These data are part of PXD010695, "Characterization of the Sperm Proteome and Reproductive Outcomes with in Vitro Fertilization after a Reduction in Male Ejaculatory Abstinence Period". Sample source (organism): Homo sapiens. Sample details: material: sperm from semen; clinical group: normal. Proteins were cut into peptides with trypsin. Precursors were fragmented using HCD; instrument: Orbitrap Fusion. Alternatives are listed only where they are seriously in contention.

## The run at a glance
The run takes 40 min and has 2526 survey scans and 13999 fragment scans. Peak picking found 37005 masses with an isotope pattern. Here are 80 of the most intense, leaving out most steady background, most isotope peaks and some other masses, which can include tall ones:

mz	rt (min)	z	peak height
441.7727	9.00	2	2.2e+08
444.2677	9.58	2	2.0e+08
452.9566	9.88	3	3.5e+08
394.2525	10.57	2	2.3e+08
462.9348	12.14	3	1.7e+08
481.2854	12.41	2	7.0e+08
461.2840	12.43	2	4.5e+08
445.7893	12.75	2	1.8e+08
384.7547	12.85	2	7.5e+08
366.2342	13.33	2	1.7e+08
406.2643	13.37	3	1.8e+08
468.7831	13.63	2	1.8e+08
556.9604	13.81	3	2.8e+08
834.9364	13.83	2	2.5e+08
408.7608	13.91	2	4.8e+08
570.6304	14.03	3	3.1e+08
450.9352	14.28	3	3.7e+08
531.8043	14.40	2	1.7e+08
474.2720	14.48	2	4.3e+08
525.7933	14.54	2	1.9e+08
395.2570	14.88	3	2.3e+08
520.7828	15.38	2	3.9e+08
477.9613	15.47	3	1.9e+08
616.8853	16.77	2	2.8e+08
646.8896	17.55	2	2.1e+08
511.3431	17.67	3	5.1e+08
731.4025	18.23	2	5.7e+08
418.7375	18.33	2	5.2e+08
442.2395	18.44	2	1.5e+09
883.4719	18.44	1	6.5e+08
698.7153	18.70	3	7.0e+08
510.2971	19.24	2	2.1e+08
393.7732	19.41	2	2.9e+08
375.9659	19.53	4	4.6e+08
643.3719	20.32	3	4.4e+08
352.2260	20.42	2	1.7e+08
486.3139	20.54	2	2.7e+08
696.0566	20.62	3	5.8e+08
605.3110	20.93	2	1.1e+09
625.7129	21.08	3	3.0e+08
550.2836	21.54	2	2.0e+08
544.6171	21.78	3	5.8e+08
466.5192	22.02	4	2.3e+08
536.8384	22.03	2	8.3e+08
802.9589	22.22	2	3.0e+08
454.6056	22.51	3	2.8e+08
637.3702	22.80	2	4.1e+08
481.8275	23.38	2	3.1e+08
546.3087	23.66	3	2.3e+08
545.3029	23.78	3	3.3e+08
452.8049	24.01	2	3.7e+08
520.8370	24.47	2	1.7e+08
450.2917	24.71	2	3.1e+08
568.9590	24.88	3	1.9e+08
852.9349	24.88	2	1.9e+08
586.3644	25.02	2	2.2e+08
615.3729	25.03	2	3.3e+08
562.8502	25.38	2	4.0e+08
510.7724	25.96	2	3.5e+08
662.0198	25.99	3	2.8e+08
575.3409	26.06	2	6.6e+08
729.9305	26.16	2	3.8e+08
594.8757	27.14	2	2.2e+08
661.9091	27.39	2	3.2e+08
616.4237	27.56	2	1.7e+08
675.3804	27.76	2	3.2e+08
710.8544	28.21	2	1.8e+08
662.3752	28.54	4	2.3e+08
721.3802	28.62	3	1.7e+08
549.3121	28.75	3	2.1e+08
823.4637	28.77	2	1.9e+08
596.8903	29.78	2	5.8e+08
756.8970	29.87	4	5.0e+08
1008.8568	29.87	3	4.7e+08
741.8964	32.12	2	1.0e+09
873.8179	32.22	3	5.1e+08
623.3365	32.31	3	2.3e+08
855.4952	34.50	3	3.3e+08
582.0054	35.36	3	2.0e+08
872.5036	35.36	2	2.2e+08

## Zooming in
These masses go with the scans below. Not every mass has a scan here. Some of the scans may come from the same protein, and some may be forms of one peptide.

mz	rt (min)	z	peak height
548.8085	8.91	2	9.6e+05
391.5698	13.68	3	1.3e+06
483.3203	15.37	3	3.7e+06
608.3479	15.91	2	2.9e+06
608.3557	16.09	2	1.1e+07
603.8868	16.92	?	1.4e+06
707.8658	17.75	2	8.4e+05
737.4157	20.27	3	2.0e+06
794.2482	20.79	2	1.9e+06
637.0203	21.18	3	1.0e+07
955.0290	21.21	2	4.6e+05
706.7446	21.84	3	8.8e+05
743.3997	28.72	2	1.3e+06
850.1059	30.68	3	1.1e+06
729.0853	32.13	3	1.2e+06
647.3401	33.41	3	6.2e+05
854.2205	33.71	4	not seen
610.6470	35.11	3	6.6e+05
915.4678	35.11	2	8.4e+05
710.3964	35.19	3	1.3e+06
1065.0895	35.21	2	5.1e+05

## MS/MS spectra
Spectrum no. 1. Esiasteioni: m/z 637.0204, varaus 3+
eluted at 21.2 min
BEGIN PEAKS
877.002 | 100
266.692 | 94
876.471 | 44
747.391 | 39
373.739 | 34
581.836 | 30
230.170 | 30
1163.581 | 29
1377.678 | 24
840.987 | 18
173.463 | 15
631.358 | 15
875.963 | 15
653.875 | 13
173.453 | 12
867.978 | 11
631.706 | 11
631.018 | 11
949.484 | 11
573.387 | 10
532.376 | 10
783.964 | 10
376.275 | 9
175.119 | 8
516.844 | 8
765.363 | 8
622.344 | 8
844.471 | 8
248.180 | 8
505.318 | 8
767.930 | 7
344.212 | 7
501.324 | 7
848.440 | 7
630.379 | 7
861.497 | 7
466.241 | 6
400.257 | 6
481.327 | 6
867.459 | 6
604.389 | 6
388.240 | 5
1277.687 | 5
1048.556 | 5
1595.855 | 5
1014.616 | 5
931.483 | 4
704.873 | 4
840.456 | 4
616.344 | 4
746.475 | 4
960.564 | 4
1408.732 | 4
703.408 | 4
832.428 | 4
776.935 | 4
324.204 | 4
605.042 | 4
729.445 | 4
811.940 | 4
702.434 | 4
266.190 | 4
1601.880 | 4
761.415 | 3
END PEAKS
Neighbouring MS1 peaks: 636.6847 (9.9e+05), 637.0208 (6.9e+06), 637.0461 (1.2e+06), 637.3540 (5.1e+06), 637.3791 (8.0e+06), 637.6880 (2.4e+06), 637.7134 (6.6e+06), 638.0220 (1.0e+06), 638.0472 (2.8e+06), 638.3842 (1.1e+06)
Rank 1: (tmt)-GTIMDTTVDVDK(tmt)R
Estimated confidence: high, 99%
Source protein: Dehydrogenase/reductase SDR family member 7B (DHRS7B, Q6IAN0)
Assigned peaks:
- y1+, 175.119
- y2+, 532.376
- y2++, 266.692
- y3++, 324.204
- y4+, 746.475
- y4++, 373.739
- y5+, 861.497
- y6+, 960.564
- y8++, 581.836
- y9+, 1277.687
- y10+, 1408.732
- y10++, 704.873
- y11++, 761.415
- y12++, 811.940
- b2+, 388.240
- b3+, 501.324
- b5+, 747.391
- b6+, 848.440
- b7+, 949.484
- b8+, 1048.556
- b9+, 1163.581
- b11+, 1377.678
- b12++, 867.978
- y3-NH3+, 630.379
- y4-NH3+, 729.445
- y5-NH3+, 844.471
- b7-H2O+, 931.483
- p-H2O+++, 631.018
- intact tag, 230.170
- p-H2O+++ M+1, 631.358

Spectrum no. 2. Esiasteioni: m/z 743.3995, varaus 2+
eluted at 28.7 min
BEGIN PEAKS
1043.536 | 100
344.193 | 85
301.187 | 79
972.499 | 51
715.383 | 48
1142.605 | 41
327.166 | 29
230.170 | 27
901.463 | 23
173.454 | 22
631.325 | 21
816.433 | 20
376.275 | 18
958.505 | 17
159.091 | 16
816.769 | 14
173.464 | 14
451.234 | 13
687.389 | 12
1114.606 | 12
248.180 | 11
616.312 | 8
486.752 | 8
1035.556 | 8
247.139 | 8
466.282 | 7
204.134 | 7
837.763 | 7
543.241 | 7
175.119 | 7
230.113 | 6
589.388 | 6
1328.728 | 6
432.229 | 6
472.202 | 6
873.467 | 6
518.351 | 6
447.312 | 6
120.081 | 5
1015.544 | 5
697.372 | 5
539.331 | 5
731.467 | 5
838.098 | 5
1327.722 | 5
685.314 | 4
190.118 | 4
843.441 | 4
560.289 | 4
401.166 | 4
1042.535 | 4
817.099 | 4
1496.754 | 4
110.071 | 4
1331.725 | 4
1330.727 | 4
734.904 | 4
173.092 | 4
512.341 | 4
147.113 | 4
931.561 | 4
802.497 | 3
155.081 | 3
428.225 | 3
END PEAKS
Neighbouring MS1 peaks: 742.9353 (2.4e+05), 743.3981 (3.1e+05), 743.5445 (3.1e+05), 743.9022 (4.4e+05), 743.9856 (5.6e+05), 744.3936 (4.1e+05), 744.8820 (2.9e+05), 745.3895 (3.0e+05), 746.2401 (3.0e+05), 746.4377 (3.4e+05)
Rank 1: no peptide assigned

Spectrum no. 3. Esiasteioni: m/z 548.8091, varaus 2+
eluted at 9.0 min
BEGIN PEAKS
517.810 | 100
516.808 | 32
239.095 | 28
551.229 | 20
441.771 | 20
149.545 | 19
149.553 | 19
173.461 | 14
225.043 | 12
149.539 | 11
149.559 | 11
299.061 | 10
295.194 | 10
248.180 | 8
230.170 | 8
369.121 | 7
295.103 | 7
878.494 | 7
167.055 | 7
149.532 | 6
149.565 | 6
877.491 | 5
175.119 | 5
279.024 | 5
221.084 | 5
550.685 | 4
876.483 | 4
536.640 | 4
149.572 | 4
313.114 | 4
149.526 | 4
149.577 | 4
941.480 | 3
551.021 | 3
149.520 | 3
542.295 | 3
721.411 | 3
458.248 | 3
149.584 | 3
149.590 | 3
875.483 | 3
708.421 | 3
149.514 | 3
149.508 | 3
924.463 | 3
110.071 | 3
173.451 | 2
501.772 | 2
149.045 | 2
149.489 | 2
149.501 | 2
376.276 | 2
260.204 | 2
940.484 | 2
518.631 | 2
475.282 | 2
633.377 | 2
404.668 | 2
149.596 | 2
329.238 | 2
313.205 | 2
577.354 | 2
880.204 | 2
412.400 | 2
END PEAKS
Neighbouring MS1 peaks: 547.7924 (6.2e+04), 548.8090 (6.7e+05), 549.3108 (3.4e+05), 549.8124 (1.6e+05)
Rank 1: unknown

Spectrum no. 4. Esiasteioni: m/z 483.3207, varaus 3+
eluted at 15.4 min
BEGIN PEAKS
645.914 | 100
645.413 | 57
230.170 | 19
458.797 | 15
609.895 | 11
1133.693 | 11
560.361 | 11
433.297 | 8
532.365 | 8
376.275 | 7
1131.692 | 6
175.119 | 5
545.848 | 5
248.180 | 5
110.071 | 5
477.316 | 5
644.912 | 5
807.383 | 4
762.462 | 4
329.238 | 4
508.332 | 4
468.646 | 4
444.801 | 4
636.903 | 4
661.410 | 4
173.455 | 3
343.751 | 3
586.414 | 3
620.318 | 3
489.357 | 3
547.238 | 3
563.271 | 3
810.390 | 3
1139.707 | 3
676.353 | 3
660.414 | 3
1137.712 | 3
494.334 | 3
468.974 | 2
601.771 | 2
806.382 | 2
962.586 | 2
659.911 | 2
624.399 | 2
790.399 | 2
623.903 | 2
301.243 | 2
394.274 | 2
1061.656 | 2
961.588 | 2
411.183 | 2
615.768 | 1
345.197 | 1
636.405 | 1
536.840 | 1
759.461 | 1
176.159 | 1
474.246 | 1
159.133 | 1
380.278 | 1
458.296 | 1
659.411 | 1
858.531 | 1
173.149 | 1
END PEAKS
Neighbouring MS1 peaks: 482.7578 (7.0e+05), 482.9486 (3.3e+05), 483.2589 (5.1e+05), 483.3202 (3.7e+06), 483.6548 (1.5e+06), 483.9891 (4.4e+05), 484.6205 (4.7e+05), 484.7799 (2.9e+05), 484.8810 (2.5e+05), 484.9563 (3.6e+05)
Rank 1: (tmt)-VK(tmt)TEVGK(tmt)
Estimated confidence: high, 99%
Source protein: DCC-interacting protein 13-beta (APPL2, Q8NEU8)
Assigned peaks:
- y1+, 376.275
- y2+, 433.297
- y3+, 532.365
- y4+, 661.410
- y5+, 762.462
- y6++, 560.361
- b1+, 329.238
- b2++, 343.751
- b3++, 394.274
- b4++, 458.797
- b5++, 508.332
- b6++, 536.840
- a1+, 301.243
- p-H2O+++, 477.316
- intact tag, 230.170

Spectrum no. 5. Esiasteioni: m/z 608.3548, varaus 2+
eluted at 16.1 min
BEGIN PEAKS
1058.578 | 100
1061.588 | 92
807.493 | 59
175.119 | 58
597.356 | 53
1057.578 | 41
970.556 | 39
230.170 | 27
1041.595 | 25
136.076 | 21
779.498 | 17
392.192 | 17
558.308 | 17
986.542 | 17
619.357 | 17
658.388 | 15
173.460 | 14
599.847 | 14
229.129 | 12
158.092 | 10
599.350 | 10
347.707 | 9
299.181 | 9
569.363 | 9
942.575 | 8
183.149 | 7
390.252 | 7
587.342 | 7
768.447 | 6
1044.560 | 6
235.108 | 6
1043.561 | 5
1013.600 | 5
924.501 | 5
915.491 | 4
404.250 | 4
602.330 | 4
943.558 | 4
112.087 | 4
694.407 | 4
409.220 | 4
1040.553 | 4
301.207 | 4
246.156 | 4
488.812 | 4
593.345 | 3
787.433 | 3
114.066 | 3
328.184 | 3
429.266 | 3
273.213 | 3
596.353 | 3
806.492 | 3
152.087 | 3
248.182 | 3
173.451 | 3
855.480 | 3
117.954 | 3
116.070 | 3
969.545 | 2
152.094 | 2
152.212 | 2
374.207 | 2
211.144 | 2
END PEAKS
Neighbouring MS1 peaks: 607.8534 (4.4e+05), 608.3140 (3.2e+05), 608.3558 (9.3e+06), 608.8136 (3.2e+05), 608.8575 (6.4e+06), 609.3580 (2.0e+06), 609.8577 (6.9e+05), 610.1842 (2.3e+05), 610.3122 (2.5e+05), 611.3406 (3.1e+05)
Rank 1: (tmt)-AQEPLSSVR
Estimated confidence: fairly high, 90%
Source protein: Dual 3',5'-cyclic-AMP and -GMP phosphodiesterase 11A (PDE11A, Q9HCR9)
Assigned peaks:
- y1+, 175.119
- y6+, 658.388
- y7+, 787.433
- y8+, 915.491
- b1+, 301.207
- b2+, 429.266
- b3+, 558.308
- b5+, 768.447
- b6+, 855.480
- y1-NH3+, 158.092
- b7-H2O+, 924.501
- a1+, 273.213
- p-H2O++, 599.350
- imm. R-NH3, 112.087
- intact tag, 230.170
- p-H2O++ M+1, 599.847

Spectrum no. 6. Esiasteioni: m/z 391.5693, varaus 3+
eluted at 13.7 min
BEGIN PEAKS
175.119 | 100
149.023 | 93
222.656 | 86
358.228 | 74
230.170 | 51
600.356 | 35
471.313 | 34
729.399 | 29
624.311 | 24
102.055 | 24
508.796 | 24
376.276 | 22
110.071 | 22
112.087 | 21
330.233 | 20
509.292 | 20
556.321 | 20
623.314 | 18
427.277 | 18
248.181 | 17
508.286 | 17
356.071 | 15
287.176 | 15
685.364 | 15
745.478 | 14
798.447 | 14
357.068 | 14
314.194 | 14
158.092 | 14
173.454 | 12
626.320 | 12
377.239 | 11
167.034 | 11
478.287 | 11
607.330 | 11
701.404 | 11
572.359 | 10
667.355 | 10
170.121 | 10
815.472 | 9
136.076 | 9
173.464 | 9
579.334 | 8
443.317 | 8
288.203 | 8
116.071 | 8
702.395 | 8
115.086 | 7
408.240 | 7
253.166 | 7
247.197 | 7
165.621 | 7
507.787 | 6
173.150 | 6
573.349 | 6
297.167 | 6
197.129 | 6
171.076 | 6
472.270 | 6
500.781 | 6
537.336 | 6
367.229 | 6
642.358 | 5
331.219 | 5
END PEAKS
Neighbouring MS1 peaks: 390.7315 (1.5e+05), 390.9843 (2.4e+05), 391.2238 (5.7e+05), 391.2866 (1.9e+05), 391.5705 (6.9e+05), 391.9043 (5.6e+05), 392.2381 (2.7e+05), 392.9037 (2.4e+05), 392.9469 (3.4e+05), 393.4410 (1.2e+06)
Rank 1: (tmt)-QLEEIRR
Estimated confidence: high, 99%
Source protein: Outer dynein arm-docking complex subunit 1 (ODAD1, Q96M63)
Assigned peaks:
- y1+, 175.119
- y2+, 331.219
- y3++, 222.656
- y4+, 573.349
- y4++, 287.176
- y5+, 702.395
- y6+, 815.472
- y6++, 408.240
- b1+, 358.228
- b2+, 471.313
- b3+, 600.356
- b4+, 729.399
- y1-NH3+, 158.092
- y2-NH3+, 314.194
- y3-NH3+, 427.277
- y4-NH3+, 556.321
- y5-NH3+, 685.364
- y6-NH3+, 798.447
- a1+, 330.233
- a2+, 443.317
- a3+, 572.359
- a4+, 701.404
- imm. E, 102.055
- imm. R-NH3, 112.087
- intact tag, 230.170

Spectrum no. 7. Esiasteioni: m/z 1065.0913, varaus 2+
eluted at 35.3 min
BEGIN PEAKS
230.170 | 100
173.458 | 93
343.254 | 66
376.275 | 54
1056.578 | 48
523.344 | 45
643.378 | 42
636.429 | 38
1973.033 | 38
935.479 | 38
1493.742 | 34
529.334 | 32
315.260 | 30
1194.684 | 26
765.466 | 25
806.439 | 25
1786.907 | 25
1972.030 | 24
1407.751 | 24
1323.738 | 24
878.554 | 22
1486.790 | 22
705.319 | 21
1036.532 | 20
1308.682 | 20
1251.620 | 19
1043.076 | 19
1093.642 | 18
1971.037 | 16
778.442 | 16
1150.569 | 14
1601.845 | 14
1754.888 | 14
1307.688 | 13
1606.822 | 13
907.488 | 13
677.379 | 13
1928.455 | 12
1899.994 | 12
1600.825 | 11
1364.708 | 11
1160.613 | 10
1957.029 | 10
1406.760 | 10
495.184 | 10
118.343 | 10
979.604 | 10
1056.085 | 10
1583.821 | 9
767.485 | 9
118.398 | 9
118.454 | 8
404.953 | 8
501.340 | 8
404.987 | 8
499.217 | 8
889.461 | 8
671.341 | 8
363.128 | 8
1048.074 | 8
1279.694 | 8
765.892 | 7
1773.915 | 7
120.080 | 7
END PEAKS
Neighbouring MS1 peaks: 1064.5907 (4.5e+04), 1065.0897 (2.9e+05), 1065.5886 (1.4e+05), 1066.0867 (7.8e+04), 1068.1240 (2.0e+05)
Rank 1: (tmt)-LWNYETNTLELFK(tmt)
Estimated confidence: high, 99%
Source protein: Cilia- and flagella-associated protein 57 (CFAP57, Q96MR6)
Assigned peaks:
- y1+, 376.275
- y2+, 523.344
- y3+, 636.429
- y4+, 765.466
- y5+, 878.554
- y6+, 979.604
- y7+, 1093.642
- y8+, 1194.684
- y9+, 1323.738
- y10+, 1486.790
- y11+, 1600.825
- y12+, 1786.907
- b1+, 343.254
- b2+, 529.334
- b3+, 643.378
- b4+, 806.439
- b5+, 935.479
- b6+, 1036.532
- b7+, 1150.569
- b8+, 1251.620
- b9+, 1364.708
- b10+, 1493.742
- b11+, 1606.822
- y11-NH3+, 1583.821
- a1+, 315.260
- a2+, 501.340
- a4+, 778.442
- a5+, 907.488
- p-H2O++, 1056.085
- p-NH3++, 1056.578
- imm. F, 120.080
- intact tag, 230.170

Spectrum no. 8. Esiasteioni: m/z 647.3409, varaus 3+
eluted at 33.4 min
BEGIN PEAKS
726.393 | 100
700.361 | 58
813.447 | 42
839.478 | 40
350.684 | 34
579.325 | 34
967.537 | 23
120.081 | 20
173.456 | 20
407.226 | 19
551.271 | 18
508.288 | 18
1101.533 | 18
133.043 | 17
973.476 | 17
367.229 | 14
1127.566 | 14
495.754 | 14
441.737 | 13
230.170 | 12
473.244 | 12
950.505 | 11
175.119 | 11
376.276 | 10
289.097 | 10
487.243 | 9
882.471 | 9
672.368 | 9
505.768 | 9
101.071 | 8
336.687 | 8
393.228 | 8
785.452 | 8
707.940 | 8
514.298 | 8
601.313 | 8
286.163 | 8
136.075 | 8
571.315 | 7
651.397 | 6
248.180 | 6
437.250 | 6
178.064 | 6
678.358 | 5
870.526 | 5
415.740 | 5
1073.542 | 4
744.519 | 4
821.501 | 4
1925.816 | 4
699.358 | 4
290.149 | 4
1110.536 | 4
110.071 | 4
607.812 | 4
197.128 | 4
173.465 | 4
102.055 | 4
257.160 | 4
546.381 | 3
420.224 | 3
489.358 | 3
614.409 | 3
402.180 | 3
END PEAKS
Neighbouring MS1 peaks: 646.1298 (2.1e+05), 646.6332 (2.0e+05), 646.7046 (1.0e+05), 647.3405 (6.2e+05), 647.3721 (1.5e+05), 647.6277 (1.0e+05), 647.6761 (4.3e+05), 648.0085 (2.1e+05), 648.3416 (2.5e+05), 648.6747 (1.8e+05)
Rank 1: (tmt)-HFGELC(cam)QIFAAYVR
Estimated confidence: high, 99%
Source protein: CBY1-interacting BAR domain-containing protein 1 (CIBAR1, A1XBS5)
Assigned peaks:
- y1+, 175.119
- y3+, 437.250
- y4+, 508.288
- y5+, 579.325
- y6+, 726.393
- y7+, 839.478
- y8+, 967.537
- y9+, 1127.566
- b1+, 367.229
- b2+, 514.298
- b3+, 571.315
- b3++, 286.163
- b4+, 700.361
- b4++, 350.684
- b5+, 813.447
- b5++, 407.226
- b6+, 973.476
- b6++, 487.243
- b7+, 1101.533
- b7++, 551.271
- b8++, 607.812
- y2-NH3+, 257.160
- y3-NH3+, 420.224
- y8-NH3+, 950.505
- y9-NH3+, 1110.536
- a4+, 672.368
- a5+, 785.452
- a7+, 1073.542
- int(C(cam)Q), 289.097
- int(FAA), 290.149
- int(LC(cam)Q), 402.180
- imm. Q, 101.071
- imm. E, 102.055
- imm. H, 110.071
- imm. F, 120.081
- imm. C(cam), 133.043
- imm. Y, 136.075
- intact tag, 230.170

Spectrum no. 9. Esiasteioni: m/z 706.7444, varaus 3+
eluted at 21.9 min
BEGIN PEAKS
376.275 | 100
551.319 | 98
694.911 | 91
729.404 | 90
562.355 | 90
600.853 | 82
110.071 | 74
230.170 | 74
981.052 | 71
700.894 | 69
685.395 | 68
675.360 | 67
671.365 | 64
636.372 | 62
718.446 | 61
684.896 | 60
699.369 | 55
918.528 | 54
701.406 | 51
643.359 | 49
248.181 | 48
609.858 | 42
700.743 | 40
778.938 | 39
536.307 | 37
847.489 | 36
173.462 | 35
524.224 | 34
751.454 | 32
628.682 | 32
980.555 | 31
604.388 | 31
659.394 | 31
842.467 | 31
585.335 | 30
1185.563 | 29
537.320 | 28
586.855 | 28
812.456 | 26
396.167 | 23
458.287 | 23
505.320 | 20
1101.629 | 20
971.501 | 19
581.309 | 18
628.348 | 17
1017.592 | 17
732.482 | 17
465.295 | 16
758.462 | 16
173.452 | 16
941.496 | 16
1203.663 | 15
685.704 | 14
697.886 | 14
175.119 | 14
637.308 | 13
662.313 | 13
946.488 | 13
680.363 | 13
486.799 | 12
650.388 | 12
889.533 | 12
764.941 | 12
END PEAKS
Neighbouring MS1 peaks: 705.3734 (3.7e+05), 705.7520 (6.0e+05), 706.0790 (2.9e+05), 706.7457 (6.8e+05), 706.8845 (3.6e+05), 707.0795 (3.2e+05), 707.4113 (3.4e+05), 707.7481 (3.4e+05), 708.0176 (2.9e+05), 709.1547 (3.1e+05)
Rank 1: (tmt)-EK(tmt)QAGEVAEGVWK(tmt)
Estimated confidence: high, 99%
Source protein: Outer dynein arm-docking complex subunit 1 (ODAD1, Q96M63)
Assigned peaks:
- y1+, 376.275
- y2+, 562.355
- y4+, 718.446
- y5+, 847.489
- y6+, 918.528
- y7+, 1017.592
- y9+, 1203.663
- b4++, 458.287
- b5++, 486.799
- b6+, 1101.629
- b6++, 551.319
- b7++, 600.853
- b8++, 636.372
- b9++, 700.894
- b10++, 729.404
- b11++, 778.938
- p-H2O+++, 700.743
- intact tag, 230.170

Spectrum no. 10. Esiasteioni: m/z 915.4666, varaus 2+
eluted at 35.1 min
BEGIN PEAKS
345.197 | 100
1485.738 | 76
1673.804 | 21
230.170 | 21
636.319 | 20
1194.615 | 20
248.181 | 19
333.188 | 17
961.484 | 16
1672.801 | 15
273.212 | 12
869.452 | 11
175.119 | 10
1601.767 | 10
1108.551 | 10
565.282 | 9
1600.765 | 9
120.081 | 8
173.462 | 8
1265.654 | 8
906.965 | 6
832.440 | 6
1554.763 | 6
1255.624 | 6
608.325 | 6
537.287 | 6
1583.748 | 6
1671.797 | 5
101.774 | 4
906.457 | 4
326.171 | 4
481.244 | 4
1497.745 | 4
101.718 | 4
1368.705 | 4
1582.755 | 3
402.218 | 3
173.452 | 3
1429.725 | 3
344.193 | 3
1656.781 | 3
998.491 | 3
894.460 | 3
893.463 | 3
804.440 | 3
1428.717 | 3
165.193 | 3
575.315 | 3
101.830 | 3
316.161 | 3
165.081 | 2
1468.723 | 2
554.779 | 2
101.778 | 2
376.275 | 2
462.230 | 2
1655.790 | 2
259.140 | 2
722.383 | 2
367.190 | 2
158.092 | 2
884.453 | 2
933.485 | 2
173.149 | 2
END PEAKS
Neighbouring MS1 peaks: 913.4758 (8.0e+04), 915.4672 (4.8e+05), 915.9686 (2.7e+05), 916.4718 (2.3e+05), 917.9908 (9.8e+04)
Rank 1: (tmt)-N(deam)GYAPVEFFLEGTR
Estimated confidence: high, 99%
Source protein: Dihydroxyacetone phosphate acyltransferase (GNPAT, O15228)
Assigned peaks:
- y1+, 175.119
- y3+, 333.188
- y4+, 462.230
- y5+, 575.315
- y6+, 722.383
- y7+, 869.452
- y8+, 998.491
- y10+, 1194.615
- y11+, 1265.654
- y12+, 1428.717
- y13+, 1485.738
- b1+, 345.197
- b2+, 402.218
- b3+, 565.282
- b4+, 636.319
- b6+, 832.440
- b7+, 961.484
- b8+, 1108.551
- b9+, 1255.624
- b10+, 1368.705
- b11+, 1497.745
- b12+, 1554.763
- y1-NH3+, 158.092
- y2-NH3+, 259.140
- y3-NH3+, 316.161
- y13-NH3+, 1468.723
- a3+, 537.287
- a4+, 608.325
- a6+, 804.440
- a7+, 933.485
- p-H2O++, 906.457
- int(PVE), 326.171
- imm. F, 120.081
- intact tag, 230.170
- p-H2O++ M+1, 906.965
- y12+ M+1, 1429.725

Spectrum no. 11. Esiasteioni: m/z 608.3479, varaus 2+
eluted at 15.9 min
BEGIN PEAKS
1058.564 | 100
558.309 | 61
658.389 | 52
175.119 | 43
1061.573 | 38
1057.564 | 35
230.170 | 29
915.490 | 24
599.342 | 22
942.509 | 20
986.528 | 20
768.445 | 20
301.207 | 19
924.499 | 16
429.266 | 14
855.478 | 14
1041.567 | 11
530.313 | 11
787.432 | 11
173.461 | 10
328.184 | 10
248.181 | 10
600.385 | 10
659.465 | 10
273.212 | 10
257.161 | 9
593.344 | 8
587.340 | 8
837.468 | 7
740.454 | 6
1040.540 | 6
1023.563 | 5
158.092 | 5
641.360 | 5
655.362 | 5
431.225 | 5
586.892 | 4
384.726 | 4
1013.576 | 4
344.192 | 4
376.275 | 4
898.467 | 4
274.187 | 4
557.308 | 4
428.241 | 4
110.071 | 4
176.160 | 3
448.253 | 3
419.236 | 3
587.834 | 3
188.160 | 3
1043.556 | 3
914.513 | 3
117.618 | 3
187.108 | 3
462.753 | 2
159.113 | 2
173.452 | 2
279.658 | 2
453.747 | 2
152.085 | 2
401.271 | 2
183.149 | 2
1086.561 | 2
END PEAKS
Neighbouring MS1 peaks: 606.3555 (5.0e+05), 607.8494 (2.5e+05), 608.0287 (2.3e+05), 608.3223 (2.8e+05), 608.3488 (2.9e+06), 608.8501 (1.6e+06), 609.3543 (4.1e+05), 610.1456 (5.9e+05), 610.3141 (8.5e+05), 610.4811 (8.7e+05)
The same precursor as scan 5 and at about the same time. The peaks in common include scan 5's b2+, b3+, b5+, b6+, y1+, y6+, y7+ and y8+.
Rank 1: (tmt)-AQEPLSSVR
Estimated confidence: high, 99%
Source protein: Dual 3',5'-cyclic-AMP and -GMP phosphodiesterase 11A (PDE11A, Q9HCR9)
Assigned peaks:
- y1+, 175.119
- y2+, 274.187
- y4+, 448.253
- y6+, 658.389
- y7+, 787.432
- y8+, 915.490
- b1+, 301.207
- b2+, 429.266
- b3+, 558.309
- b4+, 655.362
- b5+, 768.445
- b6+, 855.478
- b7+, 942.509
- y1-NH3+, 158.092
- y2-NH3+, 257.161
- y3-NH3+, 344.192
- y4-NH3+, 431.225
- y6-NH3+, 641.360
- y8-NH3+, 898.467
- b6-H2O+, 837.468
- b7-H2O+, 924.499
- b8-H2O+, 1023.563
- a1+, 273.212
- a2+, 401.271
- a3+, 530.313
- a5+, 740.454
- a7+, 914.513
- p-H2O++, 599.342
- int(SV-CO), 159.113
- int(SV), 187.108
- intact tag, 230.170

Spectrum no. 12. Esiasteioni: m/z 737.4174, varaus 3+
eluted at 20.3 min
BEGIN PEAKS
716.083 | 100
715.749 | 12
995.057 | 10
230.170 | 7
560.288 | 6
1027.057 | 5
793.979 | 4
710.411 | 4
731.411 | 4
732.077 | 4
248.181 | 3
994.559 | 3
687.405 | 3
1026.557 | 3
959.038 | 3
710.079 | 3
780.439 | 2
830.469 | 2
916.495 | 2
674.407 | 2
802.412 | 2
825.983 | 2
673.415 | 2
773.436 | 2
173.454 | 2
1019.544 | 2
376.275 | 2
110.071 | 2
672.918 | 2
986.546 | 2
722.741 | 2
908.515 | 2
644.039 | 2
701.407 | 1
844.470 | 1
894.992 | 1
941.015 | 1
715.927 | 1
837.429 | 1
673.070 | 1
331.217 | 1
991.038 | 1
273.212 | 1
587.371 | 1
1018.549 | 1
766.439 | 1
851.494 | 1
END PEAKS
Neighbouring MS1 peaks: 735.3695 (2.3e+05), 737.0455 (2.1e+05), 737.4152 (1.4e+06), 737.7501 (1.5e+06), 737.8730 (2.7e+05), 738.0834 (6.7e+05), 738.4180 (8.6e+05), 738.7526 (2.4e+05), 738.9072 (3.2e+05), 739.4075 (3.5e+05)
Rank 1: (tmt)-TNDIETLK(tmt)GEQM(ox)K(tmt)
Estimated confidence: fairly high, 90%
Source protein: Cilia- and flagella-associated protein 57 (CFAP57, Q96MR6)
Assigned peaks:
- y1+, 376.275
- y5+, 837.429
- y10++, 825.983
- b1+, 331.217
- b3+, 560.288
- b5+, 802.412
- b8++, 687.405
- b9++, 715.927
- b10++, 780.439
- b11++, 844.470
- y3-CH4SO+, 587.371
- y5-CH4SO+, 773.436
- y10-CH4SO++, 793.979
- p-CH4SO+++, 716.083
- p-H2O+++, 731.411
- intact tag, 230.170

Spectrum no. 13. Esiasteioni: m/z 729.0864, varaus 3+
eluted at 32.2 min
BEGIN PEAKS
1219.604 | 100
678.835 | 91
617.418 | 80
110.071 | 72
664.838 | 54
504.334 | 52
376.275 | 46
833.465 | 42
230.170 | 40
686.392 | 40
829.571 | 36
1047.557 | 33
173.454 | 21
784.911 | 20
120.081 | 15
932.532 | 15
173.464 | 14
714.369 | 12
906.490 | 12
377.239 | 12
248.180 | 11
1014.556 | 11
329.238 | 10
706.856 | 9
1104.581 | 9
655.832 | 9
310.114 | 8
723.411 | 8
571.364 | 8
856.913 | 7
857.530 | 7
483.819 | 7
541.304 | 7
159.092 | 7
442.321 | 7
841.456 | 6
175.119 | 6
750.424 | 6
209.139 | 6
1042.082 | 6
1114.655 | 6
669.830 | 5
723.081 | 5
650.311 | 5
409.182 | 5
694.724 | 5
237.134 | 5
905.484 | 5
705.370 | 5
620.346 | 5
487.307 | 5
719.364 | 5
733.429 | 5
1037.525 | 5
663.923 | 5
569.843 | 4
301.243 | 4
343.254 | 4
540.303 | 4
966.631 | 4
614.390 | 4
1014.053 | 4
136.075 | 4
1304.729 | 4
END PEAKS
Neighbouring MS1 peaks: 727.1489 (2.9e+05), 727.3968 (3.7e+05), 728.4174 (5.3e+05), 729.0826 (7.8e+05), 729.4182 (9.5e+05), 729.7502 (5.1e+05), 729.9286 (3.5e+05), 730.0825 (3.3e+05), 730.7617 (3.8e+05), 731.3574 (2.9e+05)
Rank 1: (tmt)-VLEDFVDGDHVILQK(tmt)
Estimated confidence: fairly high, 90%
Source protein: Inositol-trisphosphate 3-kinase C (ITPKC, Q96DU7)
Assigned peaks:
- y1+, 376.275
- y2+, 504.334
- y3+, 617.418
- y5+, 829.571
- y6+, 966.631
- y6++, 483.819
- y8++, 569.843
- y11++, 750.424
- b1+, 329.238
- b2+, 442.321
- b3+, 571.364
- b4+, 686.392
- b5+, 833.465
- b6+, 932.532
- b7+, 1047.557
- b8+, 1104.581
- b9+, 1219.604
- b10++, 678.835
- b12++, 784.911
- b13++, 841.456
- b14++, 905.484
- y2-NH3+, 487.307
- b10-H2O++, 669.830
- b11-H2O++, 719.364
- a1+, 301.243
- p-H2O+++, 723.081
- p-NH3+++, 723.411
- int(HV-CO), 209.139
- int(HV), 237.134
- int(GDH), 310.114
- int(GDHV), 409.182
- imm. H, 110.071
- imm. F, 120.081
- intact tag, 230.170

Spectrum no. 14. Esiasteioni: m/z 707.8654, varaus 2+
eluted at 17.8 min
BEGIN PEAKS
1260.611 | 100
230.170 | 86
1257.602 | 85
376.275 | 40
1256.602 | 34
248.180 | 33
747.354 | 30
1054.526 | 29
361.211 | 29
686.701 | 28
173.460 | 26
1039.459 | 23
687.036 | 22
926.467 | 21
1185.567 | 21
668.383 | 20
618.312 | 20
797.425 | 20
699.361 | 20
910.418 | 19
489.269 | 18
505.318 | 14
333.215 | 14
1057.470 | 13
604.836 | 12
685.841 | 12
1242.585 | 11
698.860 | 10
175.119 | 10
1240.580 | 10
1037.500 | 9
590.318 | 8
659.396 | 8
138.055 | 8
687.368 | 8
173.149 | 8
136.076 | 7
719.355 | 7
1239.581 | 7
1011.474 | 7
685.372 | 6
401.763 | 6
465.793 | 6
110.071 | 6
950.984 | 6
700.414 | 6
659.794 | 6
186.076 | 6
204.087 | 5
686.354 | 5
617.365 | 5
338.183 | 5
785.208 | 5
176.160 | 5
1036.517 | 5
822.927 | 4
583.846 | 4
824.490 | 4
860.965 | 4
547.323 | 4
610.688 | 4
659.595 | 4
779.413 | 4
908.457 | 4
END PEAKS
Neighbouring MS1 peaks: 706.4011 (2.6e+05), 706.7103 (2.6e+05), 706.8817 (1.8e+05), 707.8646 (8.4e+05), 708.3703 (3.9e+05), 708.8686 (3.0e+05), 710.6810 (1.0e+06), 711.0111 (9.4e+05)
Rank 1: (tmt)-MQEEYEK(tmt)
Estimated confidence: high, 99%
Source protein: Cilia- and flagella-associated protein 57 (CFAP57, Q96MR6)
Assigned peaks:
- y1+, 376.275
- y2+, 505.318
- y3+, 668.383
- y4+, 797.425
- y5+, 926.467
- y6+, 1054.526
- b1+, 361.211
- b2+, 489.269
- b3+, 618.312
- b4+, 747.354
- b5+, 910.418
- b6+, 1039.459
- y4-H2O+, 779.413
- y5-H2O+, 908.457
- y6-H2O+, 1036.517
- y6-NH3+, 1037.500
- a1+, 333.215
- a3+, 590.318
- a4+, 719.355
- p-H2O++, 698.860
- p-NH3++, 699.361
- imm. Y, 136.076
- intact tag, 230.170

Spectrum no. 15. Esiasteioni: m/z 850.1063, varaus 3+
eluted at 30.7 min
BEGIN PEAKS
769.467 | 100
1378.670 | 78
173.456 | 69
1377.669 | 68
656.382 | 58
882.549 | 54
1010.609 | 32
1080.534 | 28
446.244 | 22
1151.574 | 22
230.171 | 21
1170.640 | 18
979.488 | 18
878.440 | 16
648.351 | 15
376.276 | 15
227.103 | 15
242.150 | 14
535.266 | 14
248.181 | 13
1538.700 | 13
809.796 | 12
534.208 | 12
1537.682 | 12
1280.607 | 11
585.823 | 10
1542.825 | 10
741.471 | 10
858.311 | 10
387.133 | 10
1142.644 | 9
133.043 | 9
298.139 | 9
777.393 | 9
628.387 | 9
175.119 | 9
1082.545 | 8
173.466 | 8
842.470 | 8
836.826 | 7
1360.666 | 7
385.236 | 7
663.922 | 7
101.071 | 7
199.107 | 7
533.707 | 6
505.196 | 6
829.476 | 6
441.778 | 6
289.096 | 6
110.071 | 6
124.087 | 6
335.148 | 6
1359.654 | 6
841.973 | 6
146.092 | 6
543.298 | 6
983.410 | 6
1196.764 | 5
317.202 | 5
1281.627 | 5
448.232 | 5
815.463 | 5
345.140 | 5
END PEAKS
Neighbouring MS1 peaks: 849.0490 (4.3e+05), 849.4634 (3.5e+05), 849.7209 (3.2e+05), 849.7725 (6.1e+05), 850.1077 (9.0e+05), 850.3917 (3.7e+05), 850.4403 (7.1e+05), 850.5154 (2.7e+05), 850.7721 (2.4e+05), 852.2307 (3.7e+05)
Rank 1: (tmt)-SEPLLLQC(cam)PEATTTELSLC(cam)R as its M+1 isotope
Estimated confidence: high, 99%
Source protein: Probable E3 ubiquitin-protein ligase TRIML1 (TRIML1, Q8N9V2)
Assigned peaks:
- y1+, 175.119
- y2+, 335.148
- y3+, 448.232
- y4+, 535.266
- y5+, 648.351
- y6+, 777.393
- y7+, 878.440
- y8+, 979.488
- y9+, 1080.534
- y10+, 1151.574
- y11+, 1280.607
- y12+, 1377.669
- b1+, 317.202
- b2+, 446.244
- b3+, 543.298
- b4+, 656.382
- b5+, 769.467
- b6+, 882.549
- b7+, 1010.609
- b8+, 1170.640
- y12-H2O+, 1359.654
- a4+, 628.387
- a5+, 741.471
- a8+, 1142.644
- int(EP-CO), 199.107
- int(EP), 227.103
- int(LQ), 242.150
- int(QC(cam)), 289.096
- int(PEA), 298.139
- int(C(cam)PE), 387.133
- imm. Q, 101.071
- imm. C(cam), 133.043
- intact tag, 230.171
- y12-H2O+ M+1, 1360.666
- y12+ M+1, 1378.670

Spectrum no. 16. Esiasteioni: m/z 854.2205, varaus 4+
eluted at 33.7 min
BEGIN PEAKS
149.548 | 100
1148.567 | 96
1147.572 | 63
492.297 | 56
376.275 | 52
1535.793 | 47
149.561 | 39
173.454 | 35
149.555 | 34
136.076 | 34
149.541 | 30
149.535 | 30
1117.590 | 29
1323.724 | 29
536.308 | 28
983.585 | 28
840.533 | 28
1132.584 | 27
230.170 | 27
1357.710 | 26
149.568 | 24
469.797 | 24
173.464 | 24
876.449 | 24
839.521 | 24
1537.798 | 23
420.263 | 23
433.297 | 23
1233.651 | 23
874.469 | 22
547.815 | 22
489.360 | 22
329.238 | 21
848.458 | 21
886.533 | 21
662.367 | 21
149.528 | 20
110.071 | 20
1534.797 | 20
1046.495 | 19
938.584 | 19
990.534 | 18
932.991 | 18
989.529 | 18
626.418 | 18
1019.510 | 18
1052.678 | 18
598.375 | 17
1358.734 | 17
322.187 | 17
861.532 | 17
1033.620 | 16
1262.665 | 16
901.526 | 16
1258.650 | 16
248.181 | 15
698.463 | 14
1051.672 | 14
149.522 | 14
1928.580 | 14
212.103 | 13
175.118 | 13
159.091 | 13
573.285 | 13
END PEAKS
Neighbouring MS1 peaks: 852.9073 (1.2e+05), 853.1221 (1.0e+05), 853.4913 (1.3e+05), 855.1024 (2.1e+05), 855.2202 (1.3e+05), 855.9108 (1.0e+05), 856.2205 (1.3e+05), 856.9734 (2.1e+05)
Rank 1: (tmt)-NLSSDDANVLVWHALLLPDQPPYHLK(tmt)
Estimated confidence: fairly high, 90%
Source protein: Ubiquitin/ISG15-conjugating enzyme E2 L6 (UBE2L6, O14933)
Assigned peaks:
- y1+, 376.275
- y2+, 489.360
- y3+, 626.418
- y5+, 886.533
- y6+, 983.585
- y6++, 492.297
- y9+, 1323.724
- y9++, 662.367
- b8+, 1046.495
- b10+, 1258.650
- b11+, 1357.710
- b14++, 876.449
- b15++, 932.991
- b16++, 989.529
- y7-NH3++, 547.815
- int(HAL), 322.187
- imm. H, 110.071
- imm. Y, 136.076
- imm. W, 159.091
- intact tag, 230.170

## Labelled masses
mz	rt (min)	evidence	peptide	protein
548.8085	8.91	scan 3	not assigned	-
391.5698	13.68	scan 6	(tmt)-QLEEIRR	ODAD1
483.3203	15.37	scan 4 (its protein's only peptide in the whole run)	(tmt)-VK(tmt)TEVGK(tmt)	APPL2 (rests on one peptide)
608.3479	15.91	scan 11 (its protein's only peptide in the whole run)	(tmt)-AQEPLSSVR	PDE11A (rests on one peptide)
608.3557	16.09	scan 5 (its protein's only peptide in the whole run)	(tmt)-AQEPLSSVR	PDE11A (rests on one peptide)
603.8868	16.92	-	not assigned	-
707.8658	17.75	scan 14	(tmt)-MQEEYEK(tmt)	CFAP57
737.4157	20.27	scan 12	(tmt)-TNDIETLK(tmt)GEQM(ox)K(tmt)	CFAP57
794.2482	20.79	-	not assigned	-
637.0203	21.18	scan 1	(tmt)-GTIMDTTVDVDK(tmt)R	DHRS7B
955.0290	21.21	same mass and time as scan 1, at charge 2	(tmt)-GTIMDTTVDVDK(tmt)R	DHRS7B
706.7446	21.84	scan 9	(tmt)-EK(tmt)QAGEVAEGVWK(tmt)	ODAD1
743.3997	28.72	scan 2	not assigned	-
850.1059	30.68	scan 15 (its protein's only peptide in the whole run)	(tmt)-SEPLLLQC(cam)PEATTTELSLC(cam)R as its M+1 isotope	TRIML1 (rests on one peptide)
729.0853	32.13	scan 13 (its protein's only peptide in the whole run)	(tmt)-VLEDFVDGDHVILQK(tmt)	ITPKC (rests on one peptide)
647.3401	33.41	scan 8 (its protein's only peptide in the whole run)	(tmt)-HFGELC(cam)QIFAAYVR	CIBAR1 (rests on one peptide)
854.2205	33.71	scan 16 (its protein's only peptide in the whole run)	(tmt)-NLSSDDANVLVWHALLLPDQPPYHLK(tmt)	UBE2L6 (rests on one peptide)
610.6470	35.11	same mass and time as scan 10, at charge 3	(tmt)-N(deam)GYAPVEFFLEGTR	GNPAT
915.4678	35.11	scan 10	(tmt)-N(deam)GYAPVEFFLEGTR	GNPAT
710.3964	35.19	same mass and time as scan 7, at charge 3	(tmt)-LWNYETNTLELFK(tmt)	CFAP57
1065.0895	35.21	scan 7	(tmt)-LWNYETNTLELFK(tmt)	CFAP57

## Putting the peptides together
- Scans 6 and 9: 2 peptides of Outer dynein arm-docking complex subunit 1 (ODAD1, Q96M63). These scans cover residues 19-25 and 245-257 of its 670 residues.
- Scans 7, 12 and 14: 3 peptides of Cilia- and flagella-associated protein 57 (CFAP57, Q96MR6). These scans cover residues 415-427, 805-811 and 914-926 of its 1250 residues.